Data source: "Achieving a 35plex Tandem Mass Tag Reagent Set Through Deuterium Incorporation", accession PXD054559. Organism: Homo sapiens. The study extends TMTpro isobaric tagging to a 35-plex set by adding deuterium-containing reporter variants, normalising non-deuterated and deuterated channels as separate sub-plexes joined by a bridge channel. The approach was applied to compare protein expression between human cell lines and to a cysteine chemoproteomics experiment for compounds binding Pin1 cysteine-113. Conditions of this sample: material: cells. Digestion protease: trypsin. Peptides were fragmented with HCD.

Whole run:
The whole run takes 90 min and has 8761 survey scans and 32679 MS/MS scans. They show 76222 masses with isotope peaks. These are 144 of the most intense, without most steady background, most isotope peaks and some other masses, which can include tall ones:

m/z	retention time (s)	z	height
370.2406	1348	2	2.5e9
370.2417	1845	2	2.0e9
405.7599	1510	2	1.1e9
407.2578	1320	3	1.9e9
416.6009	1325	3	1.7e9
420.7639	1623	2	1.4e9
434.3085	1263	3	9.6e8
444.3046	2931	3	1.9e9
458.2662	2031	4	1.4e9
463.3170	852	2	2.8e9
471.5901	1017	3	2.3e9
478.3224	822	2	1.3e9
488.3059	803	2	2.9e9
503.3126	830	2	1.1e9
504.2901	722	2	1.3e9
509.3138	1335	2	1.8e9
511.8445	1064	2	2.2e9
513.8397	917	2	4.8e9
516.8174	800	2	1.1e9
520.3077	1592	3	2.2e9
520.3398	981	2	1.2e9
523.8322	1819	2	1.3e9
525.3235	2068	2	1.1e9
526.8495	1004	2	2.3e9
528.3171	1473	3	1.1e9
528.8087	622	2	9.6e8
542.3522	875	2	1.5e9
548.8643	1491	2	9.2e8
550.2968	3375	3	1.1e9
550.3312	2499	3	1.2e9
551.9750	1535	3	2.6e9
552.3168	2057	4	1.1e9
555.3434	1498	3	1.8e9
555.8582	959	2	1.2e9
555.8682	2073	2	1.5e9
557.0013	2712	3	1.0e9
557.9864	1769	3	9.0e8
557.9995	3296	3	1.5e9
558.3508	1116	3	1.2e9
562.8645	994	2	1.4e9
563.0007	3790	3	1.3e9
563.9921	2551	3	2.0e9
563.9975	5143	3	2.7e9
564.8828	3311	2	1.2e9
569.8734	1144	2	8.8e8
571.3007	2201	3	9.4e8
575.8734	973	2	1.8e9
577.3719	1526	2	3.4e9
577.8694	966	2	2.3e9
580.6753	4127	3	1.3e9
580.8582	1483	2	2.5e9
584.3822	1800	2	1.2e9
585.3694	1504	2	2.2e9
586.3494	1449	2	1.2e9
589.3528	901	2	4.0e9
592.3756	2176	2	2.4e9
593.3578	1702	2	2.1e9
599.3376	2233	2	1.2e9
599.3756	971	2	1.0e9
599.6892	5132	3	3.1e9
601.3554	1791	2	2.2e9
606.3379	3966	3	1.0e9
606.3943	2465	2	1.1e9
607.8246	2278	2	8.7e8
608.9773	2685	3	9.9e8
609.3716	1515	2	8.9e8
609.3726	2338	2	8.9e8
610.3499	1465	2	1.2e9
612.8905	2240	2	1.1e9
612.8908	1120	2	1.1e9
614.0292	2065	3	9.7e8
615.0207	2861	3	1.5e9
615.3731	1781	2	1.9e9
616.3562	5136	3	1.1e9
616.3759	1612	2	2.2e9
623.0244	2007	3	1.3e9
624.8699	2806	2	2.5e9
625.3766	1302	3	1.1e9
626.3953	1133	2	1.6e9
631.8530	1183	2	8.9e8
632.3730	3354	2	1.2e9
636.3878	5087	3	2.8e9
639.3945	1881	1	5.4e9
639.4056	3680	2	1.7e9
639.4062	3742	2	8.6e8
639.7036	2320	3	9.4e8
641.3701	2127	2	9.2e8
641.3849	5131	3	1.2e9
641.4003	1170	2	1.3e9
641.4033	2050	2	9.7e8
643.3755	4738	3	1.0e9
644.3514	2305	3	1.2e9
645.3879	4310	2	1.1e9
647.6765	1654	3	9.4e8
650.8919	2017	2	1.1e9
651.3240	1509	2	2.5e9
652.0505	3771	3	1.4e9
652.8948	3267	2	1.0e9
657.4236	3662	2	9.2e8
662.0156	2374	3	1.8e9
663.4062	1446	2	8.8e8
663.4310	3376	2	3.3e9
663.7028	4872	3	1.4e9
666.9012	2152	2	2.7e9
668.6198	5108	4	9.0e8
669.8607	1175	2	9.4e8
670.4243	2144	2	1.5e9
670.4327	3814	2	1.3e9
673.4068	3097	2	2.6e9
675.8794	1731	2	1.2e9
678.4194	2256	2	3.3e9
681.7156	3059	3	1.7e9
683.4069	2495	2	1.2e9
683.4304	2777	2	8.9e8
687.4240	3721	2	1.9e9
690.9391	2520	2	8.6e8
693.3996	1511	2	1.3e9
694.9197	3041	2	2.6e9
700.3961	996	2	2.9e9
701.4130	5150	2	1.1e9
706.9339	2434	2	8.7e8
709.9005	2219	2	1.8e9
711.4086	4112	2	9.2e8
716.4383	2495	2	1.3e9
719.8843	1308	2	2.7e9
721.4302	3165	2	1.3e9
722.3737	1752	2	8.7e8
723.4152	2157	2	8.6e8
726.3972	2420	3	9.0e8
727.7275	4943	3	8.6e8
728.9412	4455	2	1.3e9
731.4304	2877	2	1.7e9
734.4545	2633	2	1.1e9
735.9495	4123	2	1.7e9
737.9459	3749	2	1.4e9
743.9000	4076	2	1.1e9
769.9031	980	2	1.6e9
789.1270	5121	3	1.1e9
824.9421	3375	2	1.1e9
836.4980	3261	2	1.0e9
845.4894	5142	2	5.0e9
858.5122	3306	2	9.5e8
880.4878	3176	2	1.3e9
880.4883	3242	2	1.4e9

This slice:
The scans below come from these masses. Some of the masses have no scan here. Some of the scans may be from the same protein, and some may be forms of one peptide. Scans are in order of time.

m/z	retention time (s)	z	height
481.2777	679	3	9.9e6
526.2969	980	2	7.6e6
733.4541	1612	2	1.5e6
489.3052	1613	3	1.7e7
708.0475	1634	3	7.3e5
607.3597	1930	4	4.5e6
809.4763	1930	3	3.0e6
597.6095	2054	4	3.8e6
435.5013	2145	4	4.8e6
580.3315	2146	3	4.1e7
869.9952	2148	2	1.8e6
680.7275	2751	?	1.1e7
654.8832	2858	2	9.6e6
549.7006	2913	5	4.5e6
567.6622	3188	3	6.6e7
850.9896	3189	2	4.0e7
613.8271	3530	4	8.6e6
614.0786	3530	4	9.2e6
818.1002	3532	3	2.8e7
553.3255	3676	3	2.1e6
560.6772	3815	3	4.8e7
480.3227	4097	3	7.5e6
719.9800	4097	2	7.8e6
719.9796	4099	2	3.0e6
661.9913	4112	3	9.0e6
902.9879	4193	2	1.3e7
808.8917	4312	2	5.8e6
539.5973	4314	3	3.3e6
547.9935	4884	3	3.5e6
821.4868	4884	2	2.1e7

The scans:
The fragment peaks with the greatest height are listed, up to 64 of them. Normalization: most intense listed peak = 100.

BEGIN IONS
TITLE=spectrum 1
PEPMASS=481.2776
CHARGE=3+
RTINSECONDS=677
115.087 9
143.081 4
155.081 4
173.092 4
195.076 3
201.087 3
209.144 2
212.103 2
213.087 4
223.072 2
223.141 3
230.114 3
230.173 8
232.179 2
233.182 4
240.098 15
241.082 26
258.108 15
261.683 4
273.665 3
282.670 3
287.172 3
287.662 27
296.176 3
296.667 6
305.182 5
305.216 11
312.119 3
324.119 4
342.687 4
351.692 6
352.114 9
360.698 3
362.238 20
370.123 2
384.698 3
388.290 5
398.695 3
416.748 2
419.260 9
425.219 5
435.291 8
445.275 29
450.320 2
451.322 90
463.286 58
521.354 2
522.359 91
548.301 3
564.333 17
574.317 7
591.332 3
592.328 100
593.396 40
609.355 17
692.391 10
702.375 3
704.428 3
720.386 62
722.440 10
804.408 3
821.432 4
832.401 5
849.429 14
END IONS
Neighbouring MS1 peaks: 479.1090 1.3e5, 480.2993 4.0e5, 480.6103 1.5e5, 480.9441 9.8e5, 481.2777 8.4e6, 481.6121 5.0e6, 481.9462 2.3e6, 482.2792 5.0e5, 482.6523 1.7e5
Peaks accounted for:
* 592.328 = b3
* 522.359 = y2
* 451.322 = y1
* 720.386 = b4
* 463.286 = b2
* 593.396 = y3
* 445.275 = b2-H2O
* 362.238 = b1
* 564.333 = a3
* 258.108 = internal-EQ
* 240.098 = internal-EQ-H2O
* 849.429 = b5
* 305.216 = whole tag
* 722.440 = y4
* 692.391 = a4
* 115.087 = internal-AA-CO
* 435.291 = a2
* 574.317 = b3-H2O
* 832.401 = b5-NH3
* 261.683 = y2 2+
* 143.081 = internal-AA
* 821.432 = a5
* 173.092 = internal-EA-CO
* 704.428 = y4-H2O
* 702.375 = b4-H2O
* 230.114 = internal-EQ-CO
* 201.087 = internal-EA
* 416.748 = y5-H2O 2+
Putative peptide: [TMTpro]-GTEQEAAK[TMTpro] (confidence 0.99)

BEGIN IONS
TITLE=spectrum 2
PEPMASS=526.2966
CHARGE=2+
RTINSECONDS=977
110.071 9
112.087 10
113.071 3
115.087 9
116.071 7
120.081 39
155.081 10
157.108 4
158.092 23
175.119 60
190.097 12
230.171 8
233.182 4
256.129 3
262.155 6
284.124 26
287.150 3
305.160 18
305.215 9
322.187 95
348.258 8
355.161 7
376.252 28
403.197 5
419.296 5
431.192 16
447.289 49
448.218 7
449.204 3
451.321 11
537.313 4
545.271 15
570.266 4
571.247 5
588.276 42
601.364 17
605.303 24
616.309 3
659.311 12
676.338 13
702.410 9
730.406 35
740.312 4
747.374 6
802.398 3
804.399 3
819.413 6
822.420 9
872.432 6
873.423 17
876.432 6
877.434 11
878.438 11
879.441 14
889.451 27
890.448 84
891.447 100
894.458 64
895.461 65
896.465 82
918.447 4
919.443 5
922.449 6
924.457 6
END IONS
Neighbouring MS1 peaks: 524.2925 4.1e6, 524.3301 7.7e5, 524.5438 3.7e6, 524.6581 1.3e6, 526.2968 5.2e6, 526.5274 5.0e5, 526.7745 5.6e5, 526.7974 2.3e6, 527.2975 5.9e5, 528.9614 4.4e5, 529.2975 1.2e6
Peaks accounted for:
* 322.187 = y2
* 175.119 = y1
* 447.289 = b2
* 588.276 = y5-NH3
* 120.081 = imm(F)
* 730.406 = b5
* 376.252 = b1
* 284.124 = internal-PGE
* 605.303 = y5
* 158.092 = y1-NH3
* 305.160 = y2-NH3
* 601.364 = b4
* 431.192 = internal-PGEF
* 676.338 = y6
* 659.311 = y6-NH3
* 112.087 = imm(R-NH3)
* 702.410 = a5
* 305.215 = whole tag
* 348.258 = a1
* 355.161 = internal-APGE
* 419.296 = a2
* 157.108 = y1-H2O
Putative peptide: [TMTpro]-AAPGEFR (confidence 0.98)

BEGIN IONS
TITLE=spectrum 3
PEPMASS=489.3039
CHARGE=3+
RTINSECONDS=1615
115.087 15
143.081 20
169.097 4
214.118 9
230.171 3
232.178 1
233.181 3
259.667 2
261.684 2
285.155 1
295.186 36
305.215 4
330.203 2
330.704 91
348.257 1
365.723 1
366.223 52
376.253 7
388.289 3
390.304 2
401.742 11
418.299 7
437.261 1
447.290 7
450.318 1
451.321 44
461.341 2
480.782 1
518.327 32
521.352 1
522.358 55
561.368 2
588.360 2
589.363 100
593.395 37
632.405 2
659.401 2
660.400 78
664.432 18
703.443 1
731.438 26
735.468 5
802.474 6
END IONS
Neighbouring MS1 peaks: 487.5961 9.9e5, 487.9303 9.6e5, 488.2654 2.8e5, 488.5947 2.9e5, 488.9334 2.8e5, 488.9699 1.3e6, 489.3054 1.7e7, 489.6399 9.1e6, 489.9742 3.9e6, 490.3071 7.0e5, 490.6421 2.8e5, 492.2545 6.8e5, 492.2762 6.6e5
Peaks accounted for:
* 589.363 = b4
* 660.400 = b5
* 522.358 = y2
* 451.321 = y1
* 593.395 = y3
* 518.327 = b3
* 731.438 = b6
* 143.081 = internal-AA
* 664.432 = y4
* 115.087 = internal-AA-CO
* 214.118 = internal-AAA
* 447.290 = b2
* 376.253 = b1
* 802.474 = b7
* 735.468 = y5
* 305.215 = whole tag
* 261.684 = y2 2+
* 561.368 = a4
* 632.405 = a5
* 285.155 = internal-AAAA
* 348.257 = a1
* 703.443 = a6
Putative peptide: [TMTpro]-AAAAAAAAAAK[TMTpro] (confidence 0.99)

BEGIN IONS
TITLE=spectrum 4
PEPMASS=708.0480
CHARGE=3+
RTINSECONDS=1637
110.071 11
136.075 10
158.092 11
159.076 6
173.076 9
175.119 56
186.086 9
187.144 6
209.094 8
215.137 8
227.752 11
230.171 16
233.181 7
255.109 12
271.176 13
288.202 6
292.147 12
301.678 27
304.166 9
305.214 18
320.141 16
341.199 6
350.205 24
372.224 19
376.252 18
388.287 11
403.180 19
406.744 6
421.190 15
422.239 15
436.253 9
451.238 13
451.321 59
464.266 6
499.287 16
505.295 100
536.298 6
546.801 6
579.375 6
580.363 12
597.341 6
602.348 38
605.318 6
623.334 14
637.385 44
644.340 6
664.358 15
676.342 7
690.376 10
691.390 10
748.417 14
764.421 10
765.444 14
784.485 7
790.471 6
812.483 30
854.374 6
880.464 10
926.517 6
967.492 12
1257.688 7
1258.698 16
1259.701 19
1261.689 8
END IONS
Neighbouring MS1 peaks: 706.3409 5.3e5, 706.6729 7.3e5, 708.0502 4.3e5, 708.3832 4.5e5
Peaks accounted for:
* 505.295 = b2
* 451.321 = y1
* 637.385 = y3
* 602.348 = b3
* 812.483 = b5
* 376.252 = b1
* 305.214 = whole tag
* 422.239 = internal-PPLN
* 748.417 = y4-NH3
* 765.444 = y4
* 580.363 = y2
* 880.464 = y5
* 784.485 = a5
Putative peptide: [TMTpro]-AEPPLNASASDQGEK[TMTpro] (confidence 0.99)

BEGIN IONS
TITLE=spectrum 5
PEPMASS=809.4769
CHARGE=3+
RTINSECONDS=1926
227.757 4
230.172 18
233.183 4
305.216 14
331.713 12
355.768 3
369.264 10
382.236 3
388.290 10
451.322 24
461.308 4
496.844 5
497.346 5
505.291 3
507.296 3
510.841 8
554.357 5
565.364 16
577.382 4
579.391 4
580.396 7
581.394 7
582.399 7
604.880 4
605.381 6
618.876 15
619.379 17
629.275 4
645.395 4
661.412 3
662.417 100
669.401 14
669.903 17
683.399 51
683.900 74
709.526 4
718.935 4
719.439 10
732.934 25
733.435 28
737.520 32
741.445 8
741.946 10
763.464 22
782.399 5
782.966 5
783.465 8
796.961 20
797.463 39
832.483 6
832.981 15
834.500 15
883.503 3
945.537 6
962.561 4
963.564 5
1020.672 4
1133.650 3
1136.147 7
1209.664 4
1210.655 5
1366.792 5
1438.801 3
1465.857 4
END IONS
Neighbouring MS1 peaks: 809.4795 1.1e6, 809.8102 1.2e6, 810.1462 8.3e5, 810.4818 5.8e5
Peaks accounted for:
* 662.417 = y3
* 683.900 = b7 2+ isotope
* 683.399 = b7 2+
* 737.520 = b1
* 733.435 = b8 2+ isotope
* 732.934 = b8 2+
* 451.322 = y1
* 763.464 = y4
* 796.961 = b9 2+
* 619.379 = b6 2+ isotope
* 565.364 = y2
* 834.500 = y5
* 618.876 = b6 2+
* 305.216 = whole tag
* 331.713 = y3 2+
* 369.264 = b1 2+
* 510.841 = b4 2+
* 832.483 = b10 2+
* 945.537 = y6-NH3
* 554.357 = b5 2+
* 461.308 = b3 2+
* 962.561 = y6
* 1020.672 = b4
* 629.275 = internal-PSVSEE
* 709.526 = a1
* 645.395 = y3-NH3
* 382.236 = y4 2+
Putative peptide: [TMTpro]-K[TMTpro]PSVSEEVQATPNK[TMTpro] (confidence 0.99)

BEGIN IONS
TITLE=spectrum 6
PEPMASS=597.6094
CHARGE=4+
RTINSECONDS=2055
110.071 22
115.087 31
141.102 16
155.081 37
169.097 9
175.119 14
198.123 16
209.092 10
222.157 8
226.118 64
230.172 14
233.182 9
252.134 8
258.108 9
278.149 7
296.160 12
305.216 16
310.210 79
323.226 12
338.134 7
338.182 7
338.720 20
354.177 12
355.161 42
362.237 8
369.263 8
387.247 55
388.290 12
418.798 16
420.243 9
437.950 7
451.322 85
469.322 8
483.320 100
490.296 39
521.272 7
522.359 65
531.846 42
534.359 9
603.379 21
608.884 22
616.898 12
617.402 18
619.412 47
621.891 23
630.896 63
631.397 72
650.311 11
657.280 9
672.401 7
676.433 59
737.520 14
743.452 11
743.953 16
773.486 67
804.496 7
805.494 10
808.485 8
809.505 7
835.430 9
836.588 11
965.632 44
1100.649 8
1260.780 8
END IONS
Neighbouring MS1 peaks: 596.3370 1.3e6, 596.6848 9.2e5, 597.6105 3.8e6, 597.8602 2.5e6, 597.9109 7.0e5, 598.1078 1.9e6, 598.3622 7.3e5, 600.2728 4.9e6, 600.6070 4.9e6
Peaks accounted for:
* 483.320 = b3 2+
* 451.322 = y1
* 310.210 = y3 2+
* 631.397 = b6 2+ isotope
* 773.486 = y5
* 522.359 = y2
* 226.118 = internal-PQ
* 630.896 = b6 2+
* 676.433 = y4
* 387.247 = y5 2+
* 619.412 = y3
* 965.632 = b3
* 355.161 = internal-PQE
* 531.846 = b4 2+
* 155.081 = internal-PG
* 621.891 = b6-H2O 2+
* 338.720 = y4 2+
* 418.798 = b2 2+
* 198.123 = internal-PQ-CO
* 305.216 = whole tag
* 743.953 = b8 2+ isotope
* 141.102 = internal-PA-CO
* 737.520 = b1
* 296.160 = internal-PPT
* 836.588 = b2
* 743.452 = b8 2+
* 169.097 = internal-PA
* 258.108 = internal-QE
* 252.134 = internal-PGP
* 369.263 = b1 2+
* 1260.780 = b6
* 278.149 = internal-PPT-H2O
* 521.272 = internal-PPTPQ
Putative peptide: [TMTpro]-K[TMTpro]VEPPTPQEPGPAK[TMTpro] (confidence 0.99)

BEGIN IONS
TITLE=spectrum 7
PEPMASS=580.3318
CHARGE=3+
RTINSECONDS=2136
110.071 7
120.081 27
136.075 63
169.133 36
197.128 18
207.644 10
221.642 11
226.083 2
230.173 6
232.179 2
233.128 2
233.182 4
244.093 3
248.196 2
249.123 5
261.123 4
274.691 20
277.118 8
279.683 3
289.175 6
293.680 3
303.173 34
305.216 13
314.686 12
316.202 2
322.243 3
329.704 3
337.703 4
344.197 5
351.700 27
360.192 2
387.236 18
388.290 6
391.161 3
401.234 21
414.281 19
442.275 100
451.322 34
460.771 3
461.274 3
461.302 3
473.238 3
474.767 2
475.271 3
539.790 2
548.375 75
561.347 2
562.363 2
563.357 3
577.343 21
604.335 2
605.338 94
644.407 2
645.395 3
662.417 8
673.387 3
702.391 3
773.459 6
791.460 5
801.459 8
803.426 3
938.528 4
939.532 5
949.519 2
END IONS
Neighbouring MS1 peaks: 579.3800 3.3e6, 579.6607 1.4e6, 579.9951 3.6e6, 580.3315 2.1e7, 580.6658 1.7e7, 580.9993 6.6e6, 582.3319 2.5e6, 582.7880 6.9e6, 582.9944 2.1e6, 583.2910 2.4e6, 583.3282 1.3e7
Peaks accounted for:
* 442.275 = b1
* 605.338 = b2
* 548.375 = y2
* 136.075 = imm(Y)
* 169.133 = internal-PV-CO
* 303.173 = b2 2+
* 451.322 = y1
* 120.081 = imm(F)
* 351.700 = b3 2+
* 401.234 = b4 2+
* 577.343 = a2
* 274.691 = y2 2+
* 414.281 = a1
* 197.128 = internal-PV
* 305.216 = whole tag
* 221.642 = b1 2+
* 662.417 = y3
* 277.118 = internal-FE
* 801.459 = b4
* 110.071 = imm(H)
* 249.123 = internal-FE-CO
* 791.460 = y4
* 344.197 = internal-PVF
* 939.532 = y5 isotope
* 938.528 = y5
* 261.123 = internal-YP
* 391.161 = internal-FEN
* 702.391 = b3
* 244.093 = internal-EN
* 645.395 = y3-NH3
* 473.238 = internal-PVFE
* 474.767 = b5 2+
* 233.128 = internal-YP-CO
* 644.407 = y3-H2O
* 226.083 = internal-EN-H2O
* 360.192 = internal-YPV
Putative peptide: [TMTpro]-HYPVFENPK[TMTpro] (confidence 0.99)

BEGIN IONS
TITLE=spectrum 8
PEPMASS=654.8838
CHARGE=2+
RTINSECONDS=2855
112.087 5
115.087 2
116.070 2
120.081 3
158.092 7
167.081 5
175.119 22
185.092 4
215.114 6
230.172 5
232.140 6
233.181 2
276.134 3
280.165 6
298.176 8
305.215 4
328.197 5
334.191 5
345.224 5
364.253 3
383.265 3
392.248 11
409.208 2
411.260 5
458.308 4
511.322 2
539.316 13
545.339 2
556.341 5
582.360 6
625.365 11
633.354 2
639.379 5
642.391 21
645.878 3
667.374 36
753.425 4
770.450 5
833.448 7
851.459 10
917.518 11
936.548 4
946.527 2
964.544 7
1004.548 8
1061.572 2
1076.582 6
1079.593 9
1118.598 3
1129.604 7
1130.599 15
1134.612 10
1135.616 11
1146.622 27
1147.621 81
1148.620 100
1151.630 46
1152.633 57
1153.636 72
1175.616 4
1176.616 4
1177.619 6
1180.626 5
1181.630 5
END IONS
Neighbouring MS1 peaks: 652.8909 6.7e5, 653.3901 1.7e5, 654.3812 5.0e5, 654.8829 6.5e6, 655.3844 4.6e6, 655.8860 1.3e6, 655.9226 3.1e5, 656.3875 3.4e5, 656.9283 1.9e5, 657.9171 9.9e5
Peaks accounted for:
* 667.374 = b3
* 175.119 = y1
* 642.391 = y6
* 539.316 = b2
* 625.365 = y6-NH3
* 392.248 = b1
* 917.518 = y8
* 851.459 = b5
* 298.176 = internal-PSL
* 833.448 = b5-H2O
* 158.092 = y1-NH3
* 964.544 = b6
* 215.114 = y2-NH3
* 280.165 = internal-PSL-H2O
* 232.140 = y2
* 112.087 = imm(R-NH3)
* 411.260 = internal-PSLL
* 328.197 = y3-NH3
* 639.379 = a3
* 345.224 = y3
* 770.450 = y7
* 305.215 = whole tag
* 753.425 = y7-NH3
* 936.548 = a6
* 458.308 = y4
* 645.878 = prec-H2O 2+
* 120.081 = imm(F)
* 364.253 = a1
* 511.322 = a2
* 545.339 = y5
* 946.527 = b6-H2O
Putative peptide: [TMTpro]-SFQPSLLGR (confidence 0.99)

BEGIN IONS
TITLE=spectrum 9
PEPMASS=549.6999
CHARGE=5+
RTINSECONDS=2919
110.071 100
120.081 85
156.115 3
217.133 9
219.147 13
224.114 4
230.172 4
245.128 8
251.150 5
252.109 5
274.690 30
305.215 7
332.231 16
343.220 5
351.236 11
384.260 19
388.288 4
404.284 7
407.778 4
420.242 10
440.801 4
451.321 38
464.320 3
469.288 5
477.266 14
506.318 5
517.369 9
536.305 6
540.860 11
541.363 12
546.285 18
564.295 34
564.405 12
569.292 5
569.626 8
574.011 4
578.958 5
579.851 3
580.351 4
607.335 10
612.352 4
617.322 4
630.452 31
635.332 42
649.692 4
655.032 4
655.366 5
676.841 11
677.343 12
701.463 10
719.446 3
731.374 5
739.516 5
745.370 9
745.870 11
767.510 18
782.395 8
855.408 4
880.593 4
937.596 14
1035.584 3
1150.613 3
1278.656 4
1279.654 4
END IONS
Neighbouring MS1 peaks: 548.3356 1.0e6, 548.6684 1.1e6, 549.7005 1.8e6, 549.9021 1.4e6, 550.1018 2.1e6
Peaks accounted for:
* 110.071 = imm(H)
* 120.081 = imm(F)
* 635.332 = b4
* 451.321 = y1
* 564.295 = b3
* 274.690 = y2 2+
* 477.266 = b2
* 677.343 = b10 2+ isotope
* 676.841 = b10 2+
* 745.870 = b11 2+ isotope
* 420.242 = b1
* 607.335 = a4
* 217.133 = internal-PF-CO
* 745.370 = b11 2+
* 245.128 = internal-PF
* 782.395 = b5
* 305.215 = whole tag
* 536.305 = a3
* 506.318 = y6 2+
* 343.220 = y3 2+
* 655.366 = y14 3+ isotope
* 252.109 = internal-NH
* 617.322 = b4-H2O
* 580.351 = y7 2+ isotope
* 224.114 = internal-NH-CO
* 655.032 = y14 3+
* 579.851 = y7 2+
Putative peptide: [TMTpro]-DGSAFEDGLRHPFIVNHPK[TMTpro] (confidence 0.99)

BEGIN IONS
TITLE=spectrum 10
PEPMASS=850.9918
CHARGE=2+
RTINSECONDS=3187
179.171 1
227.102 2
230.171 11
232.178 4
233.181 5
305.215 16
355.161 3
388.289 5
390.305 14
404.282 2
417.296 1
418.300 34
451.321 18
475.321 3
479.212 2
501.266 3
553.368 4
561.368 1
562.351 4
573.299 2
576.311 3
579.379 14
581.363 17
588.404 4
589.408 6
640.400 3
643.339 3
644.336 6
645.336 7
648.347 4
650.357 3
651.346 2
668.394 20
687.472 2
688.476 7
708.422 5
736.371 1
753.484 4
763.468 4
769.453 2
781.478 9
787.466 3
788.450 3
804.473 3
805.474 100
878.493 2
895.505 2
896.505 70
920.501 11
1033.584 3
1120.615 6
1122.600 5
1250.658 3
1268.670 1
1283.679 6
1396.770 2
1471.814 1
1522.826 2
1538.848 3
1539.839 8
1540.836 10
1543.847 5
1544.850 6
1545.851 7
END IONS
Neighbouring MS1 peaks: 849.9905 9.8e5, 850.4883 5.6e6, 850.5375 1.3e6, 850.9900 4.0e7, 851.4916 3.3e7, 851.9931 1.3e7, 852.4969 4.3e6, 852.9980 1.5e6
Peaks accounted for:
* 805.474 = y4
* 896.505 = b5
* 418.300 = b1
* 668.394 = b3
* 451.321 = y1
* 581.363 = b2
* 305.215 = whole tag
* 390.305 = a1
* 579.379 = y2
* 920.501 = y5
* 781.478 = b4
* 1283.679 = y8
* 1120.615 = y7
* 1122.600 = b7
* 708.422 = y3
* 553.368 = a2
* 562.351 = y2-NH3
* 763.468 = b4-H2O
* 753.484 = a4
* 355.161 = internal-PEQ
* 1033.584 = y6
* 788.450 = y4-NH3
* 1250.658 = b8
* 640.400 = a3
* 787.466 = y4-H2O
* 227.102 = internal-PE
* 479.212 = internal-YSLD
* 878.493 = b5-H2O
* 561.368 = y2-H2O
Putative peptide: [TMTpro]-LYSLDPEQK[TMTpro] (confidence 0.99)

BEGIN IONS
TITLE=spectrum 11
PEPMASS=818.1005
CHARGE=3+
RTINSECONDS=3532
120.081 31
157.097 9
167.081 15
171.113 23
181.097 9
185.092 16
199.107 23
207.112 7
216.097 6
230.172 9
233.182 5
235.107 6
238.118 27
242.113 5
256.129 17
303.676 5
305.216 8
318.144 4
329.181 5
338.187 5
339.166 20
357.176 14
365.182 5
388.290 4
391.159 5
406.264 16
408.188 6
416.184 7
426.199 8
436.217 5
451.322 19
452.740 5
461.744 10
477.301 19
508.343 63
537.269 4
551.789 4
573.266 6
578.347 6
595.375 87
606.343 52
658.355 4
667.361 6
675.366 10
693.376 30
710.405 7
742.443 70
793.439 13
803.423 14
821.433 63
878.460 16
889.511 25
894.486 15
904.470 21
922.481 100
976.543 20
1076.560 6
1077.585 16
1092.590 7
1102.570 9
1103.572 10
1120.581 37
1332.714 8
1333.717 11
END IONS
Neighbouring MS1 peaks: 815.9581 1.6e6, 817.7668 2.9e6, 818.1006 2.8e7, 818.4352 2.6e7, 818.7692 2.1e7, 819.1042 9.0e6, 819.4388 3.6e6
Peaks accounted for:
* 922.481 = b6
* 595.375 = y3
* 742.443 = y4
* 508.343 = y2
* 821.433 = b5
* 606.343 = b3
* 1120.581 = b8
* 120.081 = imm(F)
* 693.376 = b4
* 238.118 = internal-PSA-H2O
* 889.511 = y5
* 171.113 = internal-TP-CO
* 199.107 = internal-TP
* 904.470 = b6-H2O
* 976.543 = y6
* 477.301 = b2
* 451.322 = y1
* 256.129 = internal-PSA
* 185.092 = internal-PS
* 406.264 = b1
* 1077.585 = y7
* 167.081 = internal-PS-H2O
* 894.486 = a6
* 803.423 = b5-H2O
* 357.176 = internal-TPSA
* 793.439 = a5
* 1333.717 = y10 isotope
* 675.366 = b4-H2O
* 1103.572 = b8-H2O isotope
* 181.097 = internal-TP-H2O
* 157.097 = internal-PS-CO
* 1102.570 = b8-H2O
* 305.216 = whole tag
* 1332.714 = y10
* 207.112 = internal-SF-CO
* 1092.590 = a8
* 578.347 = a3
* 216.097 = internal-SQ
* 235.107 = internal-SF
Putative peptide: [TMTpro]-TAESQTPTPSATSFFSGK[TMTpro] (confidence 0.99)

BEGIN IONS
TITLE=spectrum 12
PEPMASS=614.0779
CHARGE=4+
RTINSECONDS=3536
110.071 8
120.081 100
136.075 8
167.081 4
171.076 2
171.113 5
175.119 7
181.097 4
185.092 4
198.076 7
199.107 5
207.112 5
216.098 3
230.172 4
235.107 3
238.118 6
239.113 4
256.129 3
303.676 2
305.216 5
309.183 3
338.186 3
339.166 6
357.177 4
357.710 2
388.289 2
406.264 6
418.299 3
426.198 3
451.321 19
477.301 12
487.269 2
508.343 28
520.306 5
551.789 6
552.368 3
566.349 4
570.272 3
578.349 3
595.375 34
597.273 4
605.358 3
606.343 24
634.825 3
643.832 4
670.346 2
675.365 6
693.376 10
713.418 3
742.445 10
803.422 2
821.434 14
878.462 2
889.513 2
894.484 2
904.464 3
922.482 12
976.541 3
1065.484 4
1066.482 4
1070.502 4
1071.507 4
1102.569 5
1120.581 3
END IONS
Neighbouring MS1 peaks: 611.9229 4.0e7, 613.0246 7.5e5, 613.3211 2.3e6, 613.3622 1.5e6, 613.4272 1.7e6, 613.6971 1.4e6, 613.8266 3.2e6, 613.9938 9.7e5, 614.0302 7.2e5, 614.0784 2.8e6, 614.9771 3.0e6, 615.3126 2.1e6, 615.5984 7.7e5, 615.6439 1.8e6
Peaks accounted for:
* 120.081 = imm(F)
* 595.375 = y3
* 508.343 = y2
* 606.343 = b3
* 451.321 = y1
* 821.434 = b5
* 922.482 = b6
* 477.301 = b2
* 742.445 = y4
* 693.376 = b4
* 406.264 = b1
* 675.365 = b4-H2O
* 238.118 = internal-PSA-H2O
* 199.107 = internal-TP
* 1102.569 = b8-H2O
* 305.216 = whole tag
* 207.112 = internal-SF-CO
* 171.113 = internal-TP-CO
* 185.092 = internal-PS
* 357.177 = internal-TPSA
* 167.081 = internal-PS-H2O
* 181.097 = internal-TP-H2O
* 256.129 = internal-PSA
* 1120.581 = b8
* 235.107 = internal-SF
* 904.464 = b6-H2O
* 216.098 = internal-SQ
* 976.541 = y6
* 578.349 = a3
* 894.484 = a6
* 889.513 = y5
* 803.422 = b5-H2O
Putative peptide: [TMTpro]-TAESQTPTPSATSFFSGK[TMTpro] at M+1 (confidence 0.99)

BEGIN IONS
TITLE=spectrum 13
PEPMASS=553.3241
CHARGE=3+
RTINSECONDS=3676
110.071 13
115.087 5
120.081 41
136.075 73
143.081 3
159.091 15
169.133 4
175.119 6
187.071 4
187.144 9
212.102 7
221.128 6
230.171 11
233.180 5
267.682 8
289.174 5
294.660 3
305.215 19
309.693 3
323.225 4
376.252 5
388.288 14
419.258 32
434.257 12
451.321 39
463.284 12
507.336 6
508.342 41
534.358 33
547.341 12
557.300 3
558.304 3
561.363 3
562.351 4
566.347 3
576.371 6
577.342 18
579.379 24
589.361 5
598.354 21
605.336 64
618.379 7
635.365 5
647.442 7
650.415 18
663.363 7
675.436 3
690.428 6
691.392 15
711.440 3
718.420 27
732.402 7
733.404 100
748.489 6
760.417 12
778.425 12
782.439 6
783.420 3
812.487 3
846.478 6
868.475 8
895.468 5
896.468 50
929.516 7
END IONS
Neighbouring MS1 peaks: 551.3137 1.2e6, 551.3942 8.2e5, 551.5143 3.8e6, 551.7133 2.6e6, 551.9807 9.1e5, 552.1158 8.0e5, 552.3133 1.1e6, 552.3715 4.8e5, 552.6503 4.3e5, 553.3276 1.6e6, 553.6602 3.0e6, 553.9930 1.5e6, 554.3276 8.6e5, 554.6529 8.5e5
Peaks accounted for:
* 605.336 = b2
* 451.321 = y1
* 534.358 = y2-CH4SO
* 419.258 = b1
* 718.420 = b3
* 598.354 = y2
* 305.215 = whole tag
* 577.342 = a2
* 159.091 = imm(W)
* 647.442 = y3-CH4SO
* 929.516 = b5-H2O
* 846.478 = b4
* 748.489 = y4-CH4SO
* 690.428 = a3
* 711.440 = y3
* 812.487 = y4
Putative peptide: [TMTpro]-NWIQTIM[Oxidation]K[TMTpro] (confidence 0.99)

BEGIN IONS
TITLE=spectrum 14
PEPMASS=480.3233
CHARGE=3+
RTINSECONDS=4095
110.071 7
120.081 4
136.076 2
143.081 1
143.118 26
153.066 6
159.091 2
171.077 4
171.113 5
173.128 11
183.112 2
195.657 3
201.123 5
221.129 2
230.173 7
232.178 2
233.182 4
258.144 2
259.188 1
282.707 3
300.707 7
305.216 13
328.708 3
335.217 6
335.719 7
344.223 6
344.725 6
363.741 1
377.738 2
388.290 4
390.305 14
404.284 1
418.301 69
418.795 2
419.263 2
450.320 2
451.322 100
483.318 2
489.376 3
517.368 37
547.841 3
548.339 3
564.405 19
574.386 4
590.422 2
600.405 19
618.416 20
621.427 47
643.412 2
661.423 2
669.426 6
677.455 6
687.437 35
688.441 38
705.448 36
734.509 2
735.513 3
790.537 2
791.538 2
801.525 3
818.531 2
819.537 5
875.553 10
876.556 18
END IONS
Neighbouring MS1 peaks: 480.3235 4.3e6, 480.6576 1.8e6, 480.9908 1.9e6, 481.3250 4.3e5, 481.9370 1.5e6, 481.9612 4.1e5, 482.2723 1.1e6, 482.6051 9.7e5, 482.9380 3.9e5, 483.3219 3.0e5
Peaks accounted for:
* 451.322 = y1
* 418.301 = b1
* 621.427 = y3
* 517.368 = b2
* 705.448 = b4
* 687.437 = b4-H2O
* 143.118 = internal-LG-CO
* 618.416 = b3
* 600.405 = b3-H2O
* 564.405 = y2
* 390.305 = a1
* 305.216 = whole tag
* 173.128 = internal-VT-CO
* 875.553 = b6
* 677.455 = a4
* 171.113 = internal-LG
* 201.123 = internal-VT
* 282.707 = y2 2+
* 489.376 = a2
* 734.509 = y4
* 258.144 = internal-SLG
* 818.531 = b5
* 183.112 = internal-VT-H2O
* 790.537 = a5
* 590.422 = a3
Putative peptide: [TMTpro]-IVTSLGLK[TMTpro] (confidence 0.99)

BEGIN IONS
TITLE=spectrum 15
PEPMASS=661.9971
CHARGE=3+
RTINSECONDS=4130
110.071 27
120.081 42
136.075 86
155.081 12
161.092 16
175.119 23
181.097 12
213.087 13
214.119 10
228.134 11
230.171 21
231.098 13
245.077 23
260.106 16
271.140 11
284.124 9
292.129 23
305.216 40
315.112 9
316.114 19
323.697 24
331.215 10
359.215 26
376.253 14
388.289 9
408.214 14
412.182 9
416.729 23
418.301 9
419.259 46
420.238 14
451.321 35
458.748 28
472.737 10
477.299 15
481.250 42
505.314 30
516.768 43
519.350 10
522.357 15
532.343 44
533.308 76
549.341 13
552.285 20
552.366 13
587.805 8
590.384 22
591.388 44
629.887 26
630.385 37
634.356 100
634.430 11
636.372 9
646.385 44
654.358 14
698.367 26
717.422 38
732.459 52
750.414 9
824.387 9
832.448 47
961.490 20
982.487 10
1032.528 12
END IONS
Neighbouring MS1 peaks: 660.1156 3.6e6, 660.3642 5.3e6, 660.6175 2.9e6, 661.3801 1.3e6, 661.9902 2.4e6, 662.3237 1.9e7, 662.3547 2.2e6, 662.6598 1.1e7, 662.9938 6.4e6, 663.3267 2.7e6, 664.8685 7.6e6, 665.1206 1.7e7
Peaks accounted for:
* 136.075 = imm(Y)
* 832.448 = b5
* 419.259 = b1
* 532.343 = b2
* 646.385 = b3
* 305.216 = whole tag
* 717.422 = b4
* 961.490 = b6
* 316.114 = internal-ADE
* 161.092 = y2
* 260.106 = internal-AMG
* 1032.528 = b7
* 271.140 = y3-H2O
* 228.134 = internal-GAV
* 214.119 = internal-AAA
Putative peptide: [TMTpro]-NINADEAAAMGAVYQAA (confidence 0.99)

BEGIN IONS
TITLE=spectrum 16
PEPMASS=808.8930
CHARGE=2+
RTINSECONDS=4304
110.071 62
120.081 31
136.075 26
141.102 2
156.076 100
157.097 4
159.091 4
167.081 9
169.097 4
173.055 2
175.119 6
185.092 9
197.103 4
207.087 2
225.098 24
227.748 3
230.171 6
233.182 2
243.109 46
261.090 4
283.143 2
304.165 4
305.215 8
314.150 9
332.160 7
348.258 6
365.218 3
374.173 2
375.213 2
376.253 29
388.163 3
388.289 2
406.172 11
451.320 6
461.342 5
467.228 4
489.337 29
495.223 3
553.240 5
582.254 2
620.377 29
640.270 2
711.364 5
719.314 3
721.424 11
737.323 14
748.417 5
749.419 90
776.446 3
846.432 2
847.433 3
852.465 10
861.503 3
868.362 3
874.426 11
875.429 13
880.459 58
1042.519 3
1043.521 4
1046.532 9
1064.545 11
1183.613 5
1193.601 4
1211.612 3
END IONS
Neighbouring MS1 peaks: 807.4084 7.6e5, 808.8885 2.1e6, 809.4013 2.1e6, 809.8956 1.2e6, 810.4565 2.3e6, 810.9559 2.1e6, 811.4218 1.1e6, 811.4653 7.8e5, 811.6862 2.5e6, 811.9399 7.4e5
Peaks accounted for:
* 156.076 = y1
* 749.419 = b4
* 110.071 = imm(H)
* 880.459 = b5
* 243.109 = y2
* 120.081 = imm(F)
* 620.377 = b3
* 489.337 = b2
* 376.253 = b1
* 136.075 = imm(Y)
* 225.098 = y2-H2O
* 737.323 = y6
* 406.172 = y3
* 721.424 = a4
* 1064.545 = b7
* 852.465 = a5
* 1046.532 = b7-H2O
* 314.150 = internal-PSF-H2O
* 167.081 = internal-PS-H2O
* 185.092 = internal-PS
* 305.215 = whole tag
* 332.160 = internal-PSF
* 348.258 = a1
* 1183.613 = a8
* 553.240 = y4
* 461.342 = a2
* 261.090 = internal-ME
* 157.097 = internal-PS-CO
* 1193.601 = b8-H2O
* 719.314 = y6-H2O
* 495.223 = internal-PSFY
* 388.163 = y3-H2O
* 1211.612 = b8
* 868.362 = y7
* 374.173 = internal-IME
* 582.254 = internal-PSFYS
* 640.270 = y5
Putative peptide: [TMTpro]-AIMEMPSFYSH (confidence 0.99)

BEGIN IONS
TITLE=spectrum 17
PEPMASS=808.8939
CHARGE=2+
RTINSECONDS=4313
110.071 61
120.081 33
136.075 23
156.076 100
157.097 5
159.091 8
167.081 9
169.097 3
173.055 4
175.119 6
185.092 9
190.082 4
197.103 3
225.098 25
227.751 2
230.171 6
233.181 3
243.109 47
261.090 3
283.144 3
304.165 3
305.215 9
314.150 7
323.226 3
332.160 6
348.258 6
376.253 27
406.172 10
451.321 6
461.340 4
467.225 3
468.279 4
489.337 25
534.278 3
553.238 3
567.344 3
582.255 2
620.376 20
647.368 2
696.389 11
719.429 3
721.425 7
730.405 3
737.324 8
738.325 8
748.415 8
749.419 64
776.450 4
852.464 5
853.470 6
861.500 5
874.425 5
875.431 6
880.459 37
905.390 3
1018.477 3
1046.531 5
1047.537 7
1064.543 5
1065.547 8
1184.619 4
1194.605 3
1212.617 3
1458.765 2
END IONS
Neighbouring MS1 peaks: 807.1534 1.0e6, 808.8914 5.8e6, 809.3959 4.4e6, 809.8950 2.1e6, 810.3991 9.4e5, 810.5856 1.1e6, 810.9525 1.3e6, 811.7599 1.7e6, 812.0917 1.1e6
Same precursor as scan 16 and at about the same time. The peaks in common include that scan's b4, b5, b7, y1, y2, y3, y4 and y6.
Peaks accounted for:
* 156.076 = y1
* 749.419 = b4
* 110.071 = imm(H)
* 243.109 = y2
* 880.459 = b5
* 120.081 = imm(F)
* 376.253 = b1
* 225.098 = y2-H2O
* 489.337 = b2
* 136.075 = imm(Y)
* 620.376 = b3
* 406.172 = y3
* 185.092 = internal-PS
* 167.081 = internal-PS-H2O
* 305.215 = whole tag
* 737.324 = y6
* 314.150 = internal-PSF-H2O
* 721.425 = a4
* 348.258 = a1
* 332.160 = internal-PSF
* 852.464 = a5
* 157.097 = internal-PS-CO
* 1046.531 = b7-H2O
* 1064.543 = b7
* 461.340 = a2
* 553.238 = y4
* 261.090 = internal-ME
* 582.255 = internal-PSFYS
Putative peptide: [TMTpro]-AIMEMPSFYSH (confidence 0.99)

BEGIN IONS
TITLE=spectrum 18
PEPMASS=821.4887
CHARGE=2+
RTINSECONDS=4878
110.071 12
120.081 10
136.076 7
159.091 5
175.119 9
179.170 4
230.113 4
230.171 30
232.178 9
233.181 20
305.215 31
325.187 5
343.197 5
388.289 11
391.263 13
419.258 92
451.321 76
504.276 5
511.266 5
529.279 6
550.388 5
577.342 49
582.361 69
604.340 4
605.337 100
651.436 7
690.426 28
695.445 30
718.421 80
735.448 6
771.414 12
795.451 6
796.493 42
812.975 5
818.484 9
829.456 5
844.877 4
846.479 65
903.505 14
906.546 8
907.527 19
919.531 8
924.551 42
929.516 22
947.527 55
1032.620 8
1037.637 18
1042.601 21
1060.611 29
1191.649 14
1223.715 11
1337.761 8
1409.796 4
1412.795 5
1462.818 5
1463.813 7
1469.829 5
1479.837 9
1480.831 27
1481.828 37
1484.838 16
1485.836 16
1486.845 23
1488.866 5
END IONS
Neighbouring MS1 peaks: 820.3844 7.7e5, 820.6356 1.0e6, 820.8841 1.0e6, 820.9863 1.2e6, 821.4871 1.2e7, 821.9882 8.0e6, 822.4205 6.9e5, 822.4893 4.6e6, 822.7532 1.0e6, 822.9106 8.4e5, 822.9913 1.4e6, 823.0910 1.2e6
Against scan 13, this peptide measures about 15.99 Da lighter. The peaks in common include scan 13's b1, b2, b3, b4 and y1. Moved by the same mass: that scan's y2 to 582.361, y3 to 695.445, y4 to 796.493.
Peaks accounted for:
* 605.337 = b2
* 419.258 = b1
* 718.421 = b3
* 451.321 = y1
* 582.361 = y2
* 846.479 = b4
* 947.527 = b5
* 577.342 = a2
* 796.493 = y4
* 924.551 = y5
* 305.215 = whole tag
* 695.445 = y3
* 1060.611 = b6
* 690.426 = a3
* 929.516 = b5-H2O
* 1042.601 = b6-H2O
* 907.527 = y5-NH3
* 1037.637 = y6
* 1191.649 = b7
* 391.263 = a1
* 1223.715 = y7
* 818.484 = a4
* 1032.620 = a6
* 919.531 = a5
* 906.546 = y5-H2O
* 529.279 = internal-WIQT
* 812.975 = prec-NH3 2+
* 159.091 = imm(W)
* 829.456 = b4-NH3
* 325.187 = internal-IQT-H2O
* 343.197 = internal-IQT
* 230.113 = internal-QT
Putative peptide: [TMTpro]-NWIQTIMK[TMTpro] (confidence 0.99)

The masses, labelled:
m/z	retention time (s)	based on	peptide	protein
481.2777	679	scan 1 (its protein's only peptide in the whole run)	[TMTpro]-GTEQEAAK[TMTpro]	THRAP3 (rests on one peptide)
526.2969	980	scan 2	[TMTpro]-AAPGEFR	ADAR
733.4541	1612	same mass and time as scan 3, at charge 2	[TMTpro]-AAAAAAAAAAK[TMTpro]	RPL14 (or a close relative)
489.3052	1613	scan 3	[TMTpro]-AAAAAAAAAAK[TMTpro]	RPL14 (or a close relative)
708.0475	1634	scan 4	[TMTpro]-AEPPLNASASDQGEK[TMTpro]	HYOU1
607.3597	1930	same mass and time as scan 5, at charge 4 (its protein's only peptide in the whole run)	[TMTpro]-K[TMTpro]PSVSEEVQATPNK[TMTpro]	GPATCH8 (rests on one peptide)
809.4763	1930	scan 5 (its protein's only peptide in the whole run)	[TMTpro]-K[TMTpro]PSVSEEVQATPNK[TMTpro]	GPATCH8 (rests on one peptide)
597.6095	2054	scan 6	[TMTpro]-K[TMTpro]VEPPTPQEPGPAK[TMTpro]	MPRIP
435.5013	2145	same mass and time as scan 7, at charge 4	[TMTpro]-HYPVFENPK[TMTpro]	ADAR
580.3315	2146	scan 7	[TMTpro]-HYPVFENPK[TMTpro]	ADAR
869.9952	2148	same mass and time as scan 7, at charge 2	[TMTpro]-HYPVFENPK[TMTpro]	ADAR
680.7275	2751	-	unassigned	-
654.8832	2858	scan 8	[TMTpro]-SFQPSLLGR	ADAR
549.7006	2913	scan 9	[TMTpro]-DGSAFEDGLRHPFIVNHPK[TMTpro]	ADAR
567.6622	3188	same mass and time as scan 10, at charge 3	[TMTpro]-LYSLDPEQK[TMTpro]	AP3B1
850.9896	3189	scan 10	[TMTpro]-LYSLDPEQK[TMTpro]	AP3B1
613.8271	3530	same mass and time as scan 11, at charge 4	[TMTpro]-TAESQTPTPSATSFFSGK[TMTpro]	ADAR
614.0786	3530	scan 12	[TMTpro]-TAESQTPTPSATSFFSGK[TMTpro] at M+1	ADAR
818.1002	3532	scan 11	[TMTpro]-TAESQTPTPSATSFFSGK[TMTpro]	ADAR
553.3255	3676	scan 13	[TMTpro]-NWIQTIM[Oxidation]K[TMTpro]	MPRIP
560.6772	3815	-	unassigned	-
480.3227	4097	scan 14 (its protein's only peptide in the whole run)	[TMTpro]-IVTSLGLK[TMTpro]	EFL1 (rests on one peptide)
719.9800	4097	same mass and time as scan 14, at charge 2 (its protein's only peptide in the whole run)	[TMTpro]-IVTSLGLK[TMTpro]	EFL1 (rests on one peptide)
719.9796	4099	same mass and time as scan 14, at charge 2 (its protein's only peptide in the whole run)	[TMTpro]-IVTSLGLK[TMTpro]	EFL1 (rests on one peptide)
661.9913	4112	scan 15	[TMTpro]-NINADEAAAMGAVYQAA	HYOU1
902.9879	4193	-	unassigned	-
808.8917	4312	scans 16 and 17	[TMTpro]-AIMEMPSFYSH	ADAR
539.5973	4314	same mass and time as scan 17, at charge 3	[TMTpro]-AIMEMPSFYSH	ADAR
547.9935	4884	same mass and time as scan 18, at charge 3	[TMTpro]-NWIQTIMK[TMTpro]	MPRIP
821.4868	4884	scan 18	[TMTpro]-NWIQTIMK[TMTpro]	MPRIP

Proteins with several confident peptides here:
- Scans 2, 7, 8, 9, 11, 12, 16 and 17: 6 peptides of Double-stranded RNA-specific adenosine deaminase (ADAR, P55265). These scans cover residues 468-485, 596-613, 858-866, 988-996 and 1087-1105 of its 1226 residues.
- Scans 4 and 15: 2 peptides of Hypoxia up-regulated protein 1 (HYOU1, Q9Y4L1). These scans cover residues 408-424 and 926-940 of its 999 residues.
- Scans 6, 13 and 18: 2 peptides of Myosin phosphatase Rho-interacting protein (MPRIP, Q6WCQ1). These scans cover residues 161-174 and 473-480 of its 1025 residues.